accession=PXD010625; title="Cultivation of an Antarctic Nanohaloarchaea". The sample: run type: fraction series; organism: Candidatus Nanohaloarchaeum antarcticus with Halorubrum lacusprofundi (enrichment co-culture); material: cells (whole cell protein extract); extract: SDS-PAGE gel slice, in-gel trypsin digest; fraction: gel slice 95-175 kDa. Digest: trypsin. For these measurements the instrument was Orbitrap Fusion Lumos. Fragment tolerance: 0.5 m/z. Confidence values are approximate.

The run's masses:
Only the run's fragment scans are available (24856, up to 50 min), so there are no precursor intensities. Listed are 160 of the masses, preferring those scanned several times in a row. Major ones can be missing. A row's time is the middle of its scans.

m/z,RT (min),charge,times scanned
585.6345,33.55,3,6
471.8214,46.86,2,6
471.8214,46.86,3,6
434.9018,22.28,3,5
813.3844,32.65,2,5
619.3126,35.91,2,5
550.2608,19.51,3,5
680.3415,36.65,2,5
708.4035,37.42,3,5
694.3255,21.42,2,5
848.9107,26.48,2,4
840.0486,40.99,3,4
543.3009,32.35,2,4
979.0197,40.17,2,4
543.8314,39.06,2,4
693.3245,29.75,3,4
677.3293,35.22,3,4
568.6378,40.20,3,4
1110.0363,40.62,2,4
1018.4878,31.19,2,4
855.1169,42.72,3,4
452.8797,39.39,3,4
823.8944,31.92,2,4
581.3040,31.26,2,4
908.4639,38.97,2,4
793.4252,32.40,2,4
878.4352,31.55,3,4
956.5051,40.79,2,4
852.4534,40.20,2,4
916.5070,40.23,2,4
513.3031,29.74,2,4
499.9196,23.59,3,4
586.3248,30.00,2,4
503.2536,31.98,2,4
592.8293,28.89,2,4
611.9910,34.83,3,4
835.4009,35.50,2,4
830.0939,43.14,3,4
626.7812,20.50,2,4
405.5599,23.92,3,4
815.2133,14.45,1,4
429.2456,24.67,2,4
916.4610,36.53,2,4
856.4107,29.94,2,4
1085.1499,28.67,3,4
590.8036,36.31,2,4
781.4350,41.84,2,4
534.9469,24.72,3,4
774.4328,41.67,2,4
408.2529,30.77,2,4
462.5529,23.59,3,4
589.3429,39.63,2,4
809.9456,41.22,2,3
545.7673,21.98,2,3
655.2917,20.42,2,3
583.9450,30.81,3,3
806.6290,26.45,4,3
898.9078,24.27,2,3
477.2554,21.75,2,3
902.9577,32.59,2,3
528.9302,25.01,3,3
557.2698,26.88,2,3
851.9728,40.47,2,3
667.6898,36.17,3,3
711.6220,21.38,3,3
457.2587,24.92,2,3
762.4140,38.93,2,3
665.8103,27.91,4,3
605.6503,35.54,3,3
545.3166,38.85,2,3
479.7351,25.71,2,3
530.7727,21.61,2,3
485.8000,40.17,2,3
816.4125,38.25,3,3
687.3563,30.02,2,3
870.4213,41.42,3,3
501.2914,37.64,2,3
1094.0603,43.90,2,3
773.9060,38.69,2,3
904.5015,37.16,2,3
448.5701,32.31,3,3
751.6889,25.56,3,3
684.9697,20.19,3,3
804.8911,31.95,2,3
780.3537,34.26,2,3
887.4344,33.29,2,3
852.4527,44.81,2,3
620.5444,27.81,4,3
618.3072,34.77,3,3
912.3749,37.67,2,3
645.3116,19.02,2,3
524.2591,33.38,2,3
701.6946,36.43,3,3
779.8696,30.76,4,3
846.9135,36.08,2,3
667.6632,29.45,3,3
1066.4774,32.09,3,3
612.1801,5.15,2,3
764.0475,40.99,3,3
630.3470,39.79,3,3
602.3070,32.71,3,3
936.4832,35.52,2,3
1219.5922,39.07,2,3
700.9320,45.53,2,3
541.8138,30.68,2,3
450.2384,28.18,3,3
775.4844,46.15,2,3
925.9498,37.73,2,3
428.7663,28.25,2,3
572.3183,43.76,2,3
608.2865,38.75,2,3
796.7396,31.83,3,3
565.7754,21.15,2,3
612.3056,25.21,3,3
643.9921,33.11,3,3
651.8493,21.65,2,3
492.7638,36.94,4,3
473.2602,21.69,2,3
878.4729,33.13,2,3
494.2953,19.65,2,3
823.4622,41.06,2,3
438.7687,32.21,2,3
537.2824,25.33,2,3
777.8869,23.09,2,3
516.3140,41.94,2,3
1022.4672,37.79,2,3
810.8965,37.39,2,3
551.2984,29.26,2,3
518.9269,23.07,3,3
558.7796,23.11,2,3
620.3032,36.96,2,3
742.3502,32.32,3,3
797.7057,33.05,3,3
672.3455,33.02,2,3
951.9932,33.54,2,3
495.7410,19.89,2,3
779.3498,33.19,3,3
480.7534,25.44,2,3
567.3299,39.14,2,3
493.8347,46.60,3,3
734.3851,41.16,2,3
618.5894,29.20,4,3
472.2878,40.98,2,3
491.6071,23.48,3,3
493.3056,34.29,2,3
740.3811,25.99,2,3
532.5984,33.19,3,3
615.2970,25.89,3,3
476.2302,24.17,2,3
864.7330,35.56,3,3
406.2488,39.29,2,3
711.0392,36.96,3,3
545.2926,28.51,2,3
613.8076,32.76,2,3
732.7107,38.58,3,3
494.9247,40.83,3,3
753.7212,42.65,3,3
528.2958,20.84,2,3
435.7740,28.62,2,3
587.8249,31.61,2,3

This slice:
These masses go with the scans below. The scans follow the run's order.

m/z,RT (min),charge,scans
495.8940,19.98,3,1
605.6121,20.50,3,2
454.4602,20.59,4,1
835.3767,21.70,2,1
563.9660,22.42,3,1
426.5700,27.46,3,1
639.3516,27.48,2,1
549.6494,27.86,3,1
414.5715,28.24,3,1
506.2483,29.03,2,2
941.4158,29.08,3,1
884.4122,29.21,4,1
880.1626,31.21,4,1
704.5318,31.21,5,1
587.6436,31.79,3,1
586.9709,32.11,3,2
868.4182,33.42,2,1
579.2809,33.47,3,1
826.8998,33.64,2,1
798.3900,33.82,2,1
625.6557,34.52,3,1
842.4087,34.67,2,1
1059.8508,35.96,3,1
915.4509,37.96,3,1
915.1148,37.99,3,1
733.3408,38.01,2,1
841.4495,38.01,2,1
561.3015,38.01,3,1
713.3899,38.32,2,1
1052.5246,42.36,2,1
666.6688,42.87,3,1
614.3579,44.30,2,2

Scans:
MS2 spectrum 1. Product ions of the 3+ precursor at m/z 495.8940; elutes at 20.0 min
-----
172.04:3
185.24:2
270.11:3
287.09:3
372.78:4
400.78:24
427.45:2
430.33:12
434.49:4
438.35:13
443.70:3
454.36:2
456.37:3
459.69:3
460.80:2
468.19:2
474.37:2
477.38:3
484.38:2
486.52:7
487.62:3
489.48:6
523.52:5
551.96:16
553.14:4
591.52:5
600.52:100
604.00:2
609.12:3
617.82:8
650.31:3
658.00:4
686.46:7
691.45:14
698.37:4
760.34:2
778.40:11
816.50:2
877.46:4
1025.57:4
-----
Ion assignments: 172.04 b2+, 270.11 b3-NH3+, 372.78 y7++, 400.78 y12+++, 430.33 y8++, 523.52 y10++, 551.96 y11++, 600.52 y12++, 658.00 y13++, 686.46 y14++
ID: NGDPGADDRAAAAER, 99%

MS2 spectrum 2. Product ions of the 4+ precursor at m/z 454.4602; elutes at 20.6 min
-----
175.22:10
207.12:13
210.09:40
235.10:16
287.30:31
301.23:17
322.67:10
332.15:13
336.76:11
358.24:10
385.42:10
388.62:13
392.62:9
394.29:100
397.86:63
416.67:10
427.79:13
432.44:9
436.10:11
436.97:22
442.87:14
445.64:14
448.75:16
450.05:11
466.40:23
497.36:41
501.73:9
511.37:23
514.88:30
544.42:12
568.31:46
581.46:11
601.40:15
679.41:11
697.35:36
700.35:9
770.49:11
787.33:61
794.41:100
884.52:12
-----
Ion assignments: 175.22 y1+, 301.23 b5++, 336.76 b6++, 385.42 b7-H2O++, 394.29 b7++, 397.86 y6++, 442.87 b8++, 450.05 precursor-H2O++++, 466.40 y7++, 511.37 b9++, 514.88 y8++, 568.31 y4+, 601.40 b5+, 679.41 y5-H2O+, 697.35 y5+, 787.33 b7+, 794.41 y6+, 884.52 b8+
ID: SYRGHADPHPETYER, 99%

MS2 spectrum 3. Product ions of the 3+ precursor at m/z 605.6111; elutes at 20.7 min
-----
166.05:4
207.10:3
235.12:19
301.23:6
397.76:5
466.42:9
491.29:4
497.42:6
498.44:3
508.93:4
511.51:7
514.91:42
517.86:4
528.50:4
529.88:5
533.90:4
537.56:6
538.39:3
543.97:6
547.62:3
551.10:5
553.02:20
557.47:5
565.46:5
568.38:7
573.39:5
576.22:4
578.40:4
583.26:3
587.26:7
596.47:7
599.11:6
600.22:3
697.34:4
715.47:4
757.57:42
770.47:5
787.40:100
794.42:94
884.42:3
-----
The same neutral mass as scan 2, in a different charge state and at about the same time. Shared peaks include that scan's b7+, b8+, b9++, y4+, y5+, y6+, y7++ and y8++.
Ion assignments: 466.42 y7++, 511.51 b9++, 514.91 y8++, 568.38 y4+, 583.26 b5-H2O+, 697.34 y5+, 787.40 b7+, 794.42 y6+, 884.42 b8+
ID: SYRGHADPHPETYER, 90%

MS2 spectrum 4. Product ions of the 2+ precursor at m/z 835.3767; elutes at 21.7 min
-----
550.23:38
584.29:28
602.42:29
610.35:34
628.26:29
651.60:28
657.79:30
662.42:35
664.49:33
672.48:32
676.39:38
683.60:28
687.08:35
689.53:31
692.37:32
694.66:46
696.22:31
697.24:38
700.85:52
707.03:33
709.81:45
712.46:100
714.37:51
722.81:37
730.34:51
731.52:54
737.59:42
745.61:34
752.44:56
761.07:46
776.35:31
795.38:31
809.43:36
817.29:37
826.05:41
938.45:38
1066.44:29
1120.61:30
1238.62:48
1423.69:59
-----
Ion assignments: 550.23 y5+, 712.46 y14++, 752.44 y7+, 809.43 y8+, 938.45 y9+, 1066.44 y10+, 1120.61 b11+, 1238.62 y12+, 1423.69 y14+
ID: FVGQGDKEGSDGMSQK, 98%

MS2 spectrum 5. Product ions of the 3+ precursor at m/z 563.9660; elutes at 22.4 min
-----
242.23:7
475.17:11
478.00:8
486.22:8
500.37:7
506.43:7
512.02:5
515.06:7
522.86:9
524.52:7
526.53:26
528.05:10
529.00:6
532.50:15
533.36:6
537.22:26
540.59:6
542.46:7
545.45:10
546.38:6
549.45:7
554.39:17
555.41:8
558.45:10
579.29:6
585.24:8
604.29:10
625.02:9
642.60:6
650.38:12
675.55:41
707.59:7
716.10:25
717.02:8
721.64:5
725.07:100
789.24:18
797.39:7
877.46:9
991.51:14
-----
Ion assignments: 242.23 b2+, 526.53 y13+++, 554.39 b5-NH3+, 555.41 b5-NH3+ isotope, 625.02 y10++, 675.55 y11++, 716.10 y12-H2O++, 725.07 y12++, 789.24 y13++, 877.46 y7+, 991.51 y8+
ID: LKVTEKNC(cam)EQLAEK, 99%

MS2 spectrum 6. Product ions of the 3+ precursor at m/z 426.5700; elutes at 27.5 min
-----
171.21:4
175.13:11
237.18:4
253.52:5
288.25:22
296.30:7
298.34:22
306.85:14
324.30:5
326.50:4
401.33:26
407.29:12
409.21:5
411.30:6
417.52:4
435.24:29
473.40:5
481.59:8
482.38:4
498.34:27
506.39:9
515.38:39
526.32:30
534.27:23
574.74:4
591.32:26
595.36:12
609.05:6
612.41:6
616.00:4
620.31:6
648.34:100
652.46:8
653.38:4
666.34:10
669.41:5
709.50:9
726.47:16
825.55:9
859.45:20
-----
Ion assignments: 175.13 y1+, 288.25 y2+, 296.30 b6-H2O++, 306.85 y5++, 401.33 y3+, 435.24 b4-H2O+, 498.34 y4-NH3+, 515.38 y4+, 534.27 b5-H2O+, 591.32 b6-H2O+, 595.36 y5-NH3+, 612.41 y5+, 648.34 b7-H2O+, 666.34 b7+, 669.41 y6+, 726.47 y7+, 825.55 y8+, 859.45 b9-H2O+
ID: ESVHVGGPNLIR, 99%

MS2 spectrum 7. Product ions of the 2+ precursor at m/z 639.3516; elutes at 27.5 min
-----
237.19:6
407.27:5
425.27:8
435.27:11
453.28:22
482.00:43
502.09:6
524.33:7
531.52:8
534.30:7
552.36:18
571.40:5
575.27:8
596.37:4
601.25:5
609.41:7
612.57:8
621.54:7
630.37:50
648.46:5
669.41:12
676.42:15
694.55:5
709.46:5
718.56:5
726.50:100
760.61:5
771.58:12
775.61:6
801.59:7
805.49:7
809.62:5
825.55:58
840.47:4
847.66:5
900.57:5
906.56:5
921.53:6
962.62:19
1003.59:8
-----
Same neutral mass as scan 6, in a different charge state and at about the same time. Recurring here: scan 6's y5+, y6+, y7+ and y8+.
Ion assignments: 425.27 a4+, 435.27 b4-H2O+, 453.28 b4+, 482.00 y9++, 524.33 a5+, 531.52 y10++, 534.30 b5-H2O+, 552.36 b5+, 609.41 b6+, 612.57 y5+, 630.37 precursor-H2O++, 648.46 b7-H2O+, 669.41 y6+, 709.46 y7-NH3+, 726.50 y7+, 825.55 y8+, 962.62 y9+
ID: ESVHVGGPNLIR, 99%

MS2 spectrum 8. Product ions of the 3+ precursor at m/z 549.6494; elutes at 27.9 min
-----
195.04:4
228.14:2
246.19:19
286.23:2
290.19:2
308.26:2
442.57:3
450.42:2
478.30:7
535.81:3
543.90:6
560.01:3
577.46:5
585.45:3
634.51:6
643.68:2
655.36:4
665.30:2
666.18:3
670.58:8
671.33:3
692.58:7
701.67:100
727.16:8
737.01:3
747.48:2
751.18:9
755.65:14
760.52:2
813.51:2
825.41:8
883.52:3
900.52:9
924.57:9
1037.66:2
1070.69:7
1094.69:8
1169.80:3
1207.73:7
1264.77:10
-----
Ion assignments: 195.04 b2+, 228.14 y2-H2O+, 246.19 y2+, 290.19 b3-H2O+, 308.26 b3+, 478.30 b5+, 535.81 y10++, 543.90 precursor-H2O+++, 560.01 b11++, 577.46 b6+, 585.45 y11++, 634.51 b7+, 670.58 y13++, 692.58 b14-H2O++, 701.67 b14++, 727.16 y14++, 747.48 b8+, 751.18 b15++, 755.65 y15++, 813.51 y7+, 883.52 y8-NH3+, 900.52 y8+, 1070.69 y10+, 1169.80 y11+, 1264.77 y12-H2O+
ID: HGLGIVGISQRPADVK, 99%

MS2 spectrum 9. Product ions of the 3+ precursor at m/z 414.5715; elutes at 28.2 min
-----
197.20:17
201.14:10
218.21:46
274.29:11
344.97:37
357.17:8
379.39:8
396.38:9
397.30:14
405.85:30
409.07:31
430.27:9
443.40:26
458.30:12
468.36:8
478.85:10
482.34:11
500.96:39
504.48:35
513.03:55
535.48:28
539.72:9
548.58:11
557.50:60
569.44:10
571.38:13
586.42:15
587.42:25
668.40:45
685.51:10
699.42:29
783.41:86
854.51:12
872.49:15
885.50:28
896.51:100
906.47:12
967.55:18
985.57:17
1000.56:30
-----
Ion assignments: 201.14 y2-NH3+, 218.21 y2+, 357.17 b3+, 430.27 y4+, 443.40 y7++, 500.96 y8++, 513.03 b8++, 548.58 b9++ or y9-H2O++, 557.50 y9++, 586.42 y5+, 699.42 y6+, 885.50 y7+, 1000.56 y8+
ID: KLDWLRPDAK, 99%

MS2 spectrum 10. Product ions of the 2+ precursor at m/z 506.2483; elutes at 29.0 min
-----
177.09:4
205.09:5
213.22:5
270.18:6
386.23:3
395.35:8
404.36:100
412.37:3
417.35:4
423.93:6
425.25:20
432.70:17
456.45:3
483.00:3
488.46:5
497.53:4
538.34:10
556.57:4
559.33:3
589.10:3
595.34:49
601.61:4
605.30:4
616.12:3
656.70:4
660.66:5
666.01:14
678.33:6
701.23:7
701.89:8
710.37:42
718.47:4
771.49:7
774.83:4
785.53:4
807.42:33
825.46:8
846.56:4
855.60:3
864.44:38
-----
Ion assignments: 177.09 a2+, 205.09 b2+, 395.35 y7-H2O++, 404.36 y7++, 425.25 y3+, 432.70 y8++, 538.34 y4+, 559.33 a6+, 595.34 y5+, 710.37 y6+, 807.42 y7+, 864.44 y8+
ID: FGPDGISYR, 99%

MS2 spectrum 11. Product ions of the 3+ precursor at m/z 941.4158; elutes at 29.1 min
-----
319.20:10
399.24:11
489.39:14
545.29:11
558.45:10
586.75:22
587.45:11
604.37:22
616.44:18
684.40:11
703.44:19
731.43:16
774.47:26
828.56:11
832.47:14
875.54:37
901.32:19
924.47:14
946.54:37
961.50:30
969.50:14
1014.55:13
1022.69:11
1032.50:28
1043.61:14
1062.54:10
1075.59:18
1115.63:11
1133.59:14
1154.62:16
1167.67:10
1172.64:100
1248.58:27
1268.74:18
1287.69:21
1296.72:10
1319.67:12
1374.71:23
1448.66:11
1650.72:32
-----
Ion assignments: 319.20 y3+, 399.24 b4-H2O+, 489.39 y5+, 545.29 b5+, 604.37 y6+, 616.44 b6+, 703.44 y7+, 731.43 b7+, 774.47 y8+, 832.47 b8+, 875.54 y9+, 946.54 y10+, 961.50 b9+, 1014.55 b10-H2O+, 1032.50 b10+, 1075.59 y11+, 1115.63 b11-H2O+, 1133.59 b11+, 1154.62 y12-H2O+, 1167.67 b23++, 1172.64 y12+, 1248.58 b12+, 1287.69 y13+, 1319.67 b13+, 1374.71 y14+, 1448.66 b14+, 1650.72 b16+
ID: ADTEKADTEATDAESDPEATAVDAVDGK, 99%

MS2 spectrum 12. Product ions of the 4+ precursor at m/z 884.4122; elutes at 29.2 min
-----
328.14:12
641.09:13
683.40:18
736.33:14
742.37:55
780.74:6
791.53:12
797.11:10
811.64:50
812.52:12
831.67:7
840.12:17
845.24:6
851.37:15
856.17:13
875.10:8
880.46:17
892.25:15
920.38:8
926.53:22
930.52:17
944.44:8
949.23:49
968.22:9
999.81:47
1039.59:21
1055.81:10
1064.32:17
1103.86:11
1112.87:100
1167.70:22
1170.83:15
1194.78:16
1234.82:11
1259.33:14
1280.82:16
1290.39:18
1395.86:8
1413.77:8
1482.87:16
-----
Ion assignments: 742.37 b20+++, 780.74 b21+++, 797.11 y21+++, 811.64 y14++, 840.12 y22+++, 880.46 y15++, 930.52 y25+++, 949.23 y16++, 968.22 y26+++, 1039.59 b28+++, 1055.81 b19++ or y18++, 1112.87 b20++, 1170.83 b21++, 1194.78 y21++ or y10+, 1234.82 b22++, 1259.33 y22++
ID: IENEM(ox)LDGVEGGYTIHHPTDDQTTVFEASRR with an M+1 precursor, 90%

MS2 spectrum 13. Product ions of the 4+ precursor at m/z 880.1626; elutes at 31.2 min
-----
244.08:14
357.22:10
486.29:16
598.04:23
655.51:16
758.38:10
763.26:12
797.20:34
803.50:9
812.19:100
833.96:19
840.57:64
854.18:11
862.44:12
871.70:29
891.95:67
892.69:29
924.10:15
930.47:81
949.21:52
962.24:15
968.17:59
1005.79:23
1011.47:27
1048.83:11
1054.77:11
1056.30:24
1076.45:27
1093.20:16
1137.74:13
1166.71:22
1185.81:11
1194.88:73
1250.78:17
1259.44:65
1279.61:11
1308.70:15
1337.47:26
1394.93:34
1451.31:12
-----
Ion assignments: 357.22 b3+, 486.29 b4+, 598.04 y10++, 655.51 y11++, 797.20 y21+++, 891.95 y24+++, 930.47 y25+++, 949.21 y16++, 968.17 y26+++, 1005.79 y17++ or y27-H2O+++, 1054.77 y28+++, 1056.30 y18++, 1137.74 y19++, 1185.81 y21-H2O++, 1194.88 y21++, 1259.44 y22++, 1308.70 y23++, 1337.47 y24++, 1394.93 y25++, 1451.31 y26++
ID: IENEMLDGVEGGYTIHHPTDDQTTVFEASRR, 99%

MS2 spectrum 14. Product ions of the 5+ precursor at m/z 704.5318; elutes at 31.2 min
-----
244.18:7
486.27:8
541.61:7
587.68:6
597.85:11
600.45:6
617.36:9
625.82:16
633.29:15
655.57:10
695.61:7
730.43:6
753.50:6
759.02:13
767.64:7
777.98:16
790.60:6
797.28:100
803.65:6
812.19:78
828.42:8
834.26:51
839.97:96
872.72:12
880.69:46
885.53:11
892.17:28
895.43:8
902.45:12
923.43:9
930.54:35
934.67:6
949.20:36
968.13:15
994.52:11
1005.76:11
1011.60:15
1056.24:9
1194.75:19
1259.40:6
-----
Ion assignments: 486.27 b4+, 587.68 y15+++, 597.85 y10++, 617.36 b5+, 633.29 y16+++, 655.57 y11++, 730.43 b6+, 759.02 y19+++, 777.98 y20+++, 828.42 b7-NH3+, 839.97 y22+++, 880.69 y15++, 885.53 b8-NH3+ or b24+++, 892.17 y24+++, 902.45 b8+, 930.54 y25+++, 949.20 y16++, 968.13 y26+++, 1005.76 y17++, 1011.60 y27+++, 1056.24 y18++, 1194.75 y10+ or y21++, 1259.40 y22++
ID: IENEMLDGVEGGYTIHHPTDDQTTVFEASRR with an M+1 precursor, 99%

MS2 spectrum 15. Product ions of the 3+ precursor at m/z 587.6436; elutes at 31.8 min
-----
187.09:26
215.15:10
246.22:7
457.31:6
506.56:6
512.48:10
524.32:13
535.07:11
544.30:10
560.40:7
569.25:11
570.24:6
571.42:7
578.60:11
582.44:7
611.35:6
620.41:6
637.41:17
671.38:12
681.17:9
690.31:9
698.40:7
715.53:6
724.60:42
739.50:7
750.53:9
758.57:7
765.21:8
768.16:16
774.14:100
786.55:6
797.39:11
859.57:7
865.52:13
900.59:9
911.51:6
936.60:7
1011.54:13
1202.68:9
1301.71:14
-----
Ion assignments: 187.09 a2+, 215.15 b2+, 246.22 y2+, 506.56 b10++, 524.32 y4+, 620.41 y5-NH3+, 637.41 y5+, 671.38 b6+, 681.17 y12++, 715.53 y13-H2O++, 724.60 y13++, 750.53 y6+, 758.57 b14++, 774.14 y14++, 865.52 y7+, 936.60 y8+, 1011.54 b10+
ID: DVVSRNPGADIIYDVK, 99%

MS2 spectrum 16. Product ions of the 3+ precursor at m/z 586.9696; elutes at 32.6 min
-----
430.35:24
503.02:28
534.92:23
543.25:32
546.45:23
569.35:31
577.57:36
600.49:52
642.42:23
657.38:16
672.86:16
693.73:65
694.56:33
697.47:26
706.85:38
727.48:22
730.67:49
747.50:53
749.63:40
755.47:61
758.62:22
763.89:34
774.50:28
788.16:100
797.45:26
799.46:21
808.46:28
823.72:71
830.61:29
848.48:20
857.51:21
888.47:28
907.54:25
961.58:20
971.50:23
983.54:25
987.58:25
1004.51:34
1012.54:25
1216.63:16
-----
Ion assignments: 430.35 y4+, 503.02 y9++, 543.25 y5+, 600.49 y6+, 642.42 b6+, 727.48 a7+, 730.67 y13++, 747.50 y7+, 755.47 b7+, 788.16 y14++, 823.72 y15++, 907.54 y8+, 987.58 y9-NH3+, 1004.51 y9+, 1012.54 b9+, 1216.63 b11+
ID: LADGREIPC(cam)FGLTGPR, 99%

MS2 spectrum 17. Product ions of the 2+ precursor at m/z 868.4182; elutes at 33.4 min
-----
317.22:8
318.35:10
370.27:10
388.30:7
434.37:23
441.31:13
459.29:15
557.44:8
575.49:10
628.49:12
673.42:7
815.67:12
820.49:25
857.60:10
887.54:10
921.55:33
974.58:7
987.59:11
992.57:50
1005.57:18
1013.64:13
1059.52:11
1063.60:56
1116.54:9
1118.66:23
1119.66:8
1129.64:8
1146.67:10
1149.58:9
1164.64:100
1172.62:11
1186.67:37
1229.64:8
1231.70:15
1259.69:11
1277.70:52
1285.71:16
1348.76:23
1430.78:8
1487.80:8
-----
Ion assignments: 317.22 b4+, 370.27 b5-H2O+, 388.30 b5+, 434.37 y4+, 441.31 b6-H2O+, 459.29 b6+, 673.42 b8+, 820.49 y8+, 921.55 y9+, 974.58 y10-H2O+, 992.57 y10+, 1063.60 y11+, 1146.67 y12-H2O+, 1164.64 y12+, 1259.69 y13-H2O+, 1277.70 y13+, 1348.76 y14+
ID: SGGDAALTAATGTLDGMAR, 99%

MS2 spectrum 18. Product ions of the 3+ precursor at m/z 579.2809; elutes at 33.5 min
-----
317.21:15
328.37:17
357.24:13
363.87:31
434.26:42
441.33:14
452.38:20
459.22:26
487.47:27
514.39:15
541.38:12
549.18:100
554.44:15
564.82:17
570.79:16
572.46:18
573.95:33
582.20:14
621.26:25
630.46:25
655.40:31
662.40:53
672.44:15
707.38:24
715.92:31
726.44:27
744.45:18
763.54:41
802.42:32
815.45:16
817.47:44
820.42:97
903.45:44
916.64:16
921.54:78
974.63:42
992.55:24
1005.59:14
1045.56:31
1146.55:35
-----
Same neutral mass as scan 17, at another charge and at about the same time. Recurring here: that scan's b4+, b6+, y4+, y8+, y9+ and y10+.
Ion assignments: 317.21 b4+, 363.87 b9-H2O++, 434.26 y4+, 441.33 b6-H2O+, 452.38 y9-H2O++, 459.22 b6+, 487.47 b12++, 549.18 y5+, 572.46 b7+, 630.46 y13-H2O++, 655.40 b8-H2O+, 662.40 y6+, 726.44 b9-H2O+, 744.45 b9+, 763.54 y7+, 815.45 b10+, 820.42 y8+, 916.64 b11+, 921.54 y9+, 992.55 y10+
ID: SGGDAALTAATGTLDGMAR, 99%

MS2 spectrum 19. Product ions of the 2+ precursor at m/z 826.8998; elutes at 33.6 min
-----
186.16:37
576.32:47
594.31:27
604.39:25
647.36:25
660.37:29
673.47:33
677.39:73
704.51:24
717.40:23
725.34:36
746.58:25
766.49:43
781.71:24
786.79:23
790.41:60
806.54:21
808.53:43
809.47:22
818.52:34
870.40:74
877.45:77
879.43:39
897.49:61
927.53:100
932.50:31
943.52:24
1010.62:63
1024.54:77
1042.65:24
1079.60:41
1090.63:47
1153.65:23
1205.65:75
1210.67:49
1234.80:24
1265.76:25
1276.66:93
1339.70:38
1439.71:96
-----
Ion assignments: 186.16 a2+, 594.31 y10-H2O++, 604.39 y5+, 717.40 y6+, 927.53 y8+, 1090.63 y9+, 1205.65 y10+, 1276.66 y11+, 1439.71 y12+
ID: NVYADYPLIGD(cam)AER, 40% or NVYADYPLIGDAE(cam)R, 35% or none of these, 25%
These differ only in where the modification sits.

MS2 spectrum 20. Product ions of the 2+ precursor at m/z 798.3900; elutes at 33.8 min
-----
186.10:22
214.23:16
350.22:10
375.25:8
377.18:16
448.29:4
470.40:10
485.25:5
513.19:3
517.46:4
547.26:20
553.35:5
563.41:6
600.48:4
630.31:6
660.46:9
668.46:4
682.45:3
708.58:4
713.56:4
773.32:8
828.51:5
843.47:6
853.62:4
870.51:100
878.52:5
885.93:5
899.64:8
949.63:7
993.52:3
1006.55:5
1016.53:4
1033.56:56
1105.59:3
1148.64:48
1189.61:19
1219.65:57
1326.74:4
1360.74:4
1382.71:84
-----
Ion assignments: 186.10 a2+, 214.23 b2+, 375.25 y3+, 377.18 b3+, 448.29 b4+, 517.46 y9++, 547.26 y5+, 563.41 b5+, 660.46 y6+, 773.32 y7+, 853.62 y8-NH3+, 870.51 y8+, 1016.53 y9-NH3+, 1033.56 y9+, 1148.64 y10+, 1219.65 y11+, 1382.71 y12+
ID: NVYADYPLIGDAER, 99%

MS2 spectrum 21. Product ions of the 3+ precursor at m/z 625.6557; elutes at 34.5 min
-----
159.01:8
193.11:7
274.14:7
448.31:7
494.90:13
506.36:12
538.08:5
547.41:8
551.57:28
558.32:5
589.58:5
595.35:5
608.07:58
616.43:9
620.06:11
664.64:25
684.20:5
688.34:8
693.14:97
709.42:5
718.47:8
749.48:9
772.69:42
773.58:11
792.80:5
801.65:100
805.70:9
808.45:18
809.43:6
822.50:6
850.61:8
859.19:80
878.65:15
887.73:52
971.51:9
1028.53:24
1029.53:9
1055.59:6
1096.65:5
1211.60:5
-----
Ion assignments: 159.01 b2+, 274.14 b3+, 494.90 y8++, 506.36 y4+, 551.57 y9++, 608.07 y10++, 620.06 precursor-H2O+++, 664.64 y11++, 684.20 y12-H2O++, 693.14 y12++, 718.47 y6+, 772.69 y13++, 801.65 y14++, 859.19 y15++, 878.65 y16-H2O++, 887.73 y16++, 971.51 y8-NH3+
ID: TGDGC(cam)GLLLNRPDAFLR, 99%

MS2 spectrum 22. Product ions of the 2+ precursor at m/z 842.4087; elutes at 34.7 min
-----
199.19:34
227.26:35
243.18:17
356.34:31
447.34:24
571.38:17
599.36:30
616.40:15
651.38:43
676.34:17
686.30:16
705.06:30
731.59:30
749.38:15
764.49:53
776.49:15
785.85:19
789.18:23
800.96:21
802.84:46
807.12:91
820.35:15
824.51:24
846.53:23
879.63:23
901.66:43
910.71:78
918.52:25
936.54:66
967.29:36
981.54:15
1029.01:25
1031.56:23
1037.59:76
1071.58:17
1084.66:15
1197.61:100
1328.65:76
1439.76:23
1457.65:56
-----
Ion assignments: 199.19 a2+, 227.26 b2+, 356.34 b3+, 447.34 y4+, 599.36 y11++, 651.38 y6+, 764.49 y7+, 785.85 y14++, 879.63 y8+, 918.52 y9-H2O+, 936.54 y9+, 1037.59 y10+, 1197.61 y11+, 1328.65 y12+, 1439.76 y13-H2O+, 1457.65 y13+
ID: ILEMC(cam)TGDLGFTQAK, 99%

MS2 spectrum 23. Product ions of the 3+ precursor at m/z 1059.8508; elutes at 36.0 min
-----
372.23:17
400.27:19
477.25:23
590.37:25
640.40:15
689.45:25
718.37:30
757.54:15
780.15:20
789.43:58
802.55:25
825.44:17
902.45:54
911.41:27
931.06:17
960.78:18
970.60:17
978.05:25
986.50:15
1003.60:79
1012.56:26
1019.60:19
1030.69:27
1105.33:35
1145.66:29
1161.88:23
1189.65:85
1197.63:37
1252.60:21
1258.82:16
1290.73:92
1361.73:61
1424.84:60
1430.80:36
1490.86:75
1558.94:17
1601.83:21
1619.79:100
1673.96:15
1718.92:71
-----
Ion assignments: no ion series assigned
ID: no reliable match

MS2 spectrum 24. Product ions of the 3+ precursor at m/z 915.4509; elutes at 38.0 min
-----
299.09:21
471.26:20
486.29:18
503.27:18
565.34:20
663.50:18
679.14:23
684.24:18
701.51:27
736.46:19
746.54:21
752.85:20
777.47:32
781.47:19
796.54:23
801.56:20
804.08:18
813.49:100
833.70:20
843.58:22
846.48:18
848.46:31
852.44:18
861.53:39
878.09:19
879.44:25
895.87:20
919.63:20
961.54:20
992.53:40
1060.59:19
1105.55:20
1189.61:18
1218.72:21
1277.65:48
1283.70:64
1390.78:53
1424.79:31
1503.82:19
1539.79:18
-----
Ion assignments: 486.29 y4-NH3+, 503.27 y4+, 701.51 b7+, 777.47 y15++, 796.54 y8-NH3+, 813.49 y8+, 833.70 y16-H2O++, 848.46 b8+, 961.54 b9+, 1060.59 b10+, 1189.61 b11+, 1218.72 a12+, 1283.70 y12+, 1539.79 b15-H2O+
ID: GKDGDLDFLVEGLTPDEEPGGVDLQK with an M+1 precursor, 90%

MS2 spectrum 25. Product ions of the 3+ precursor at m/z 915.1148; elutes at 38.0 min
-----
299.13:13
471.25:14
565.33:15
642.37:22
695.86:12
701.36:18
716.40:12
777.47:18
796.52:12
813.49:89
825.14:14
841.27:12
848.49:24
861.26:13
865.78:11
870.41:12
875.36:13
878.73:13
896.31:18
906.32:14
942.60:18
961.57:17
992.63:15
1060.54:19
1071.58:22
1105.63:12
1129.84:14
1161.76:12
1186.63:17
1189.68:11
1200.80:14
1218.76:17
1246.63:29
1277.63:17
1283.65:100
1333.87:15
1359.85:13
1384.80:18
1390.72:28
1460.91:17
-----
Ion assignments: 642.37 y6-NH3+ or y12++, 701.36 b7+, 716.40 y7+, 796.52 y8-NH3+, 813.49 y8+, 848.49 b8+, 896.31 y25+++, 942.60 y9+, 961.57 b9+, 1060.54 b10+, 1071.58 y10+, 1186.63 y11+, 1189.68 b11+, 1246.63 b12+, 1283.65 y12+, 1359.85 b13+, 1384.80 y13+, 1460.91 b14+
ID: GKDGDLDFLVEGLTPDEEPGGVDLQK, 99%

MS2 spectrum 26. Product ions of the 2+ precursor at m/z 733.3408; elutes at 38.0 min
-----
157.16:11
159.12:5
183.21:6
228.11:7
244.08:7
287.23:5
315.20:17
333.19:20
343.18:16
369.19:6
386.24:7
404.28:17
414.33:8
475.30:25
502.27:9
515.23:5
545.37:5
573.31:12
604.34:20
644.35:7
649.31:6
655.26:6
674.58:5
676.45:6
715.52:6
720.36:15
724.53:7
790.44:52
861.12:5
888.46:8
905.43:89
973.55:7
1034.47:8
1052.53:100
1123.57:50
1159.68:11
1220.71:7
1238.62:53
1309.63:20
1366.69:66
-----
Ion assignments: 157.16 b2+, 159.12 W immonium, 228.11 b3+, 315.20 a4+ or y2-H2O+, 333.19 y2+, 343.18 b4+, 404.28 y3+, 414.33 b5+, 475.30 y4+, 604.34 y5+, 655.26 y11++, 676.45 b7+, 724.53 precursor-H2O++, 790.44 y6+, 888.46 y7-NH3+, 905.43 y7+, 973.55 b9-H2O+, 1052.53 y8+, 1123.57 y9+, 1220.71 y10-H2O+, 1238.62 y10+, 1309.63 y11+, 1366.69 y12+
ID: VGADAFDWEAAWK, 99%

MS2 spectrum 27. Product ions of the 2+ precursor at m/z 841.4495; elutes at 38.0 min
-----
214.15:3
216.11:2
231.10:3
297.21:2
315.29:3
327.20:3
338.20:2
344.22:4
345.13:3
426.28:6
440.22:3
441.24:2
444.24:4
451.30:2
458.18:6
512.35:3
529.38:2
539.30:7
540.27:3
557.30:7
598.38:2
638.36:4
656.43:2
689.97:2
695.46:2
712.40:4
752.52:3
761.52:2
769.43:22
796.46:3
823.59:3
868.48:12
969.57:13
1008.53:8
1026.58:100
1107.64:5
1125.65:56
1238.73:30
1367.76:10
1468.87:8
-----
Ion assignments: 214.15 b2+, 297.21 b3-H2O+, 315.29 b3+, 338.20 y2+, 426.28 b4-H2O+, 444.24 b4+, 451.30 y3+, 529.38 a5+, 539.30 b5-H2O+, 557.30 b5+, 598.38 y4+, 638.36 b6-H2O+, 656.43 b6+, 712.40 y5+, 752.52 y6-NH3+, 769.43 y6+, 796.46 b8-H2O+, 868.48 y7+, 969.57 y8+, 1008.53 y9-H2O+, 1026.58 y9+, 1107.64 y10-H2O+, 1125.65 y10+, 1238.73 y11+, 1367.76 y12+, 1468.87 y13+
ID: VNTELVGTVGNFLYR, 99%

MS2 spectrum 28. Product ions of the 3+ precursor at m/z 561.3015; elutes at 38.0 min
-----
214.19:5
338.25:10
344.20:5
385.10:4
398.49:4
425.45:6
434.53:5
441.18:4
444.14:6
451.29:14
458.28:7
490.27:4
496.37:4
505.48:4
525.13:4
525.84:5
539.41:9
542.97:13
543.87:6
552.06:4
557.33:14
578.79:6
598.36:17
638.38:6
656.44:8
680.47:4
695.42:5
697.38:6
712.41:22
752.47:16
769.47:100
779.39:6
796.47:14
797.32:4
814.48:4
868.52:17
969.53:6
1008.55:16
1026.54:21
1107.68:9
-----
The same neutral mass as scan 27, in a different charge state and at about the same time. The peaks in common include scan 27's y2+, y3+, y4+, y5+, y6+, y7+, y8+ and y9+.
Ion assignments: 214.19 b2+, 338.25 y2+, 444.14 b4+, 451.29 y3+, 539.41 b5-H2O+, 542.97 b11++, 557.33 b5+, 598.36 y4+, 638.38 b6-H2O+, 656.44 b6+, 712.41 y5+, 752.47 y6-NH3+, 769.47 y6+, 796.47 b8-H2O+, 797.32 b8-H2O+ isotope, 814.48 b8+, 868.52 y7+, 969.53 y8+, 1008.55 y9-H2O+, 1026.54 y9+, 1107.68 y10-H2O+
ID: VNTELVGTVGNFLYR, 99%

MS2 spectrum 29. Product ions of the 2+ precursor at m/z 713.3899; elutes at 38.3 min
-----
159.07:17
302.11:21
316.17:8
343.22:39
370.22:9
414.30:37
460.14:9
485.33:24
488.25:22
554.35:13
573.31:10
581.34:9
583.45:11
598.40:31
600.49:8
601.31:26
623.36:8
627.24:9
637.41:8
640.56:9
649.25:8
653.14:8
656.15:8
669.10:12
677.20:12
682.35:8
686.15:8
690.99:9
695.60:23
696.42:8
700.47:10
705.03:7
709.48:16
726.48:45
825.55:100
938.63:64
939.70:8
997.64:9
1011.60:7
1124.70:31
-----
Ion assignments: 159.07 W immonium, 302.11 b3+, 343.22 y3+, 414.30 y4+, 460.14 a4+, 485.33 y5+, 488.25 b4+, 573.31 a5+, 581.34 y6-NH3+, 598.40 y6+, 601.31 b5+, 627.24 y11++, 656.15 y12++, 682.35 b6-H2O+, 700.47 b6+, 709.48 y7-NH3+, 726.48 y7+, 825.55 y8+, 938.63 y9+, 939.70 y9+ isotope, 1124.70 y10+
ID: DGEWLVQIAAPVK, 99%

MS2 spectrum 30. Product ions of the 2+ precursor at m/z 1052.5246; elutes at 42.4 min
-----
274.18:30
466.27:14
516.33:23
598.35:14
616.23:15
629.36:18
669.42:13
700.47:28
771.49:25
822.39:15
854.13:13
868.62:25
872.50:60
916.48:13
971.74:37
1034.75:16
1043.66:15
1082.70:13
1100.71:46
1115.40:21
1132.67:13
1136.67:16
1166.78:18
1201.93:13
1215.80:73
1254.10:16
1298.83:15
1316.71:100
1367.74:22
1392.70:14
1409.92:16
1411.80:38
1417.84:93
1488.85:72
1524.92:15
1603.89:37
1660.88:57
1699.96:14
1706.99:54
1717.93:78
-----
Ion assignments: 274.18 b3+, 516.33 y4+, 598.35 b7-H2O+, 616.23 b7+, 629.36 y5+, 669.42 b8-H2O+, 700.47 y6+, 771.49 y7+, 872.50 y8+, 971.74 y9+, 1043.66 precursor-H2O++, 1082.70 y10-H2O+, 1100.71 y10+, 1215.80 y11+, 1298.83 y12-H2O+, 1316.71 y12+, 1417.84 y13+, 1488.85 y14+, 1603.89 y15+, 1660.88 y16+, 1699.96 y17-H2O+, 1717.93 y17+
ID: TGDLGGDATTDEVTAAILDRL, 99%

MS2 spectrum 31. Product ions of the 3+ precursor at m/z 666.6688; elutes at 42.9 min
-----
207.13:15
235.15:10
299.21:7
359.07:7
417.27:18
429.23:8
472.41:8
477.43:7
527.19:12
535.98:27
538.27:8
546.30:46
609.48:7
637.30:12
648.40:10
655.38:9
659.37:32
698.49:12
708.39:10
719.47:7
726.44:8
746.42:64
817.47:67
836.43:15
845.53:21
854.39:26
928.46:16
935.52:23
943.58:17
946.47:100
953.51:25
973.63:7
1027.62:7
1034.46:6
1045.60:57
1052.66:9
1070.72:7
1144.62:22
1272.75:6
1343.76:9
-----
Ion assignments: 207.13 a2+, 235.15 b2+, 417.27 y3+, 477.43 b9++, 527.19 b10++, 538.27 b5-H2O+, 546.30 y4+, 637.30 b6-H2O+ or y11++, 655.38 b6+, 659.37 y5+, 708.39 b7-H2O+, 726.44 b7+, 746.42 y6+, 817.47 y7+, 836.43 b8-H2O+, 854.39 b8+, 928.46 y8-H2O+, 935.52 b9-H2O+, 946.47 y8+, 953.51 b9+, 1027.62 y9-H2O+, 1034.46 b10-H2O+, 1045.60 y9+, 1052.66 b10+, 1144.62 y10+, 1272.75 y11+, 1343.76 y12+
ID: SFGTYVAQVVEASIENQR, 99%

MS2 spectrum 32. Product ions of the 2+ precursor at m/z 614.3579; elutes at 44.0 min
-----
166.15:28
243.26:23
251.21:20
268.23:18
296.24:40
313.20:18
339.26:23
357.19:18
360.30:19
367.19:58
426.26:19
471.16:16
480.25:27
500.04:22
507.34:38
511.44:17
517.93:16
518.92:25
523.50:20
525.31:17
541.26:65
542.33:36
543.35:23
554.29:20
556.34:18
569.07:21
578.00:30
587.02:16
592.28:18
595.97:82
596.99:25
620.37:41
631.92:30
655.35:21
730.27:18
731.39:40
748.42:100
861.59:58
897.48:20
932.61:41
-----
Ion assignments: no ion series assigned
ID: unknown

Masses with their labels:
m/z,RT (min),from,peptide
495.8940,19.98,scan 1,NGDPGADDRAAAAER
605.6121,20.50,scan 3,SYRGHADPHPETYER
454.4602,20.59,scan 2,SYRGHADPHPETYER
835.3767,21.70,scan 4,FVGQGDKEGSDGMSQK
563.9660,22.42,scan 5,LKVTEKNC(cam)EQLAEK
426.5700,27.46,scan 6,ESVHVGGPNLIR
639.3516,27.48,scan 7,ESVHVGGPNLIR
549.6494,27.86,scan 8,HGLGIVGISQRPADVK
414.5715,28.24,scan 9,KLDWLRPDAK
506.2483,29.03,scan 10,FGPDGISYR
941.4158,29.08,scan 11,ADTEKADTEATDAESDPEATAVDAVDGK
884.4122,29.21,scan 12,IENEM(ox)LDGVEGGYTIHHPTDDQTTVFEASRR with an M+1 precursor
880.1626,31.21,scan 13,IENEMLDGVEGGYTIHHPTDDQTTVFEASRR
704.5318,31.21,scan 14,IENEMLDGVEGGYTIHHPTDDQTTVFEASRR with an M+1 precursor
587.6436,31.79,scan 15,DVVSRNPGADIIYDVK
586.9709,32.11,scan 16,LADGREIPC(cam)FGLTGPR
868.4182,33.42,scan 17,SGGDAALTAATGTLDGMAR
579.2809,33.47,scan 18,SGGDAALTAATGTLDGMAR
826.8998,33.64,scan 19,NVYADYPLIGD(cam)AER (only a guess)
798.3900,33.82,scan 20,NVYADYPLIGDAER
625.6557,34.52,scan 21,TGDGC(cam)GLLLNRPDAFLR
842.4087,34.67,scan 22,ILEMC(cam)TGDLGFTQAK
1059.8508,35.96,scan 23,unassigned
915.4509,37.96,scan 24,GKDGDLDFLVEGLTPDEEPGGVDLQK with an M+1 precursor
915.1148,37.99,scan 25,GKDGDLDFLVEGLTPDEEPGGVDLQK
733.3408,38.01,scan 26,VGADAFDWEAAWK
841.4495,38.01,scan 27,VNTELVGTVGNFLYR
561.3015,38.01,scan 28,VNTELVGTVGNFLYR
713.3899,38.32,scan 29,DGEWLVQIAAPVK
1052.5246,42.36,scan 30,TGDLGGDATTDEVTAAILDRL
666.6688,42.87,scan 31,SFGTYVAQVVEASIENQR
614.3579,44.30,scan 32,unassigned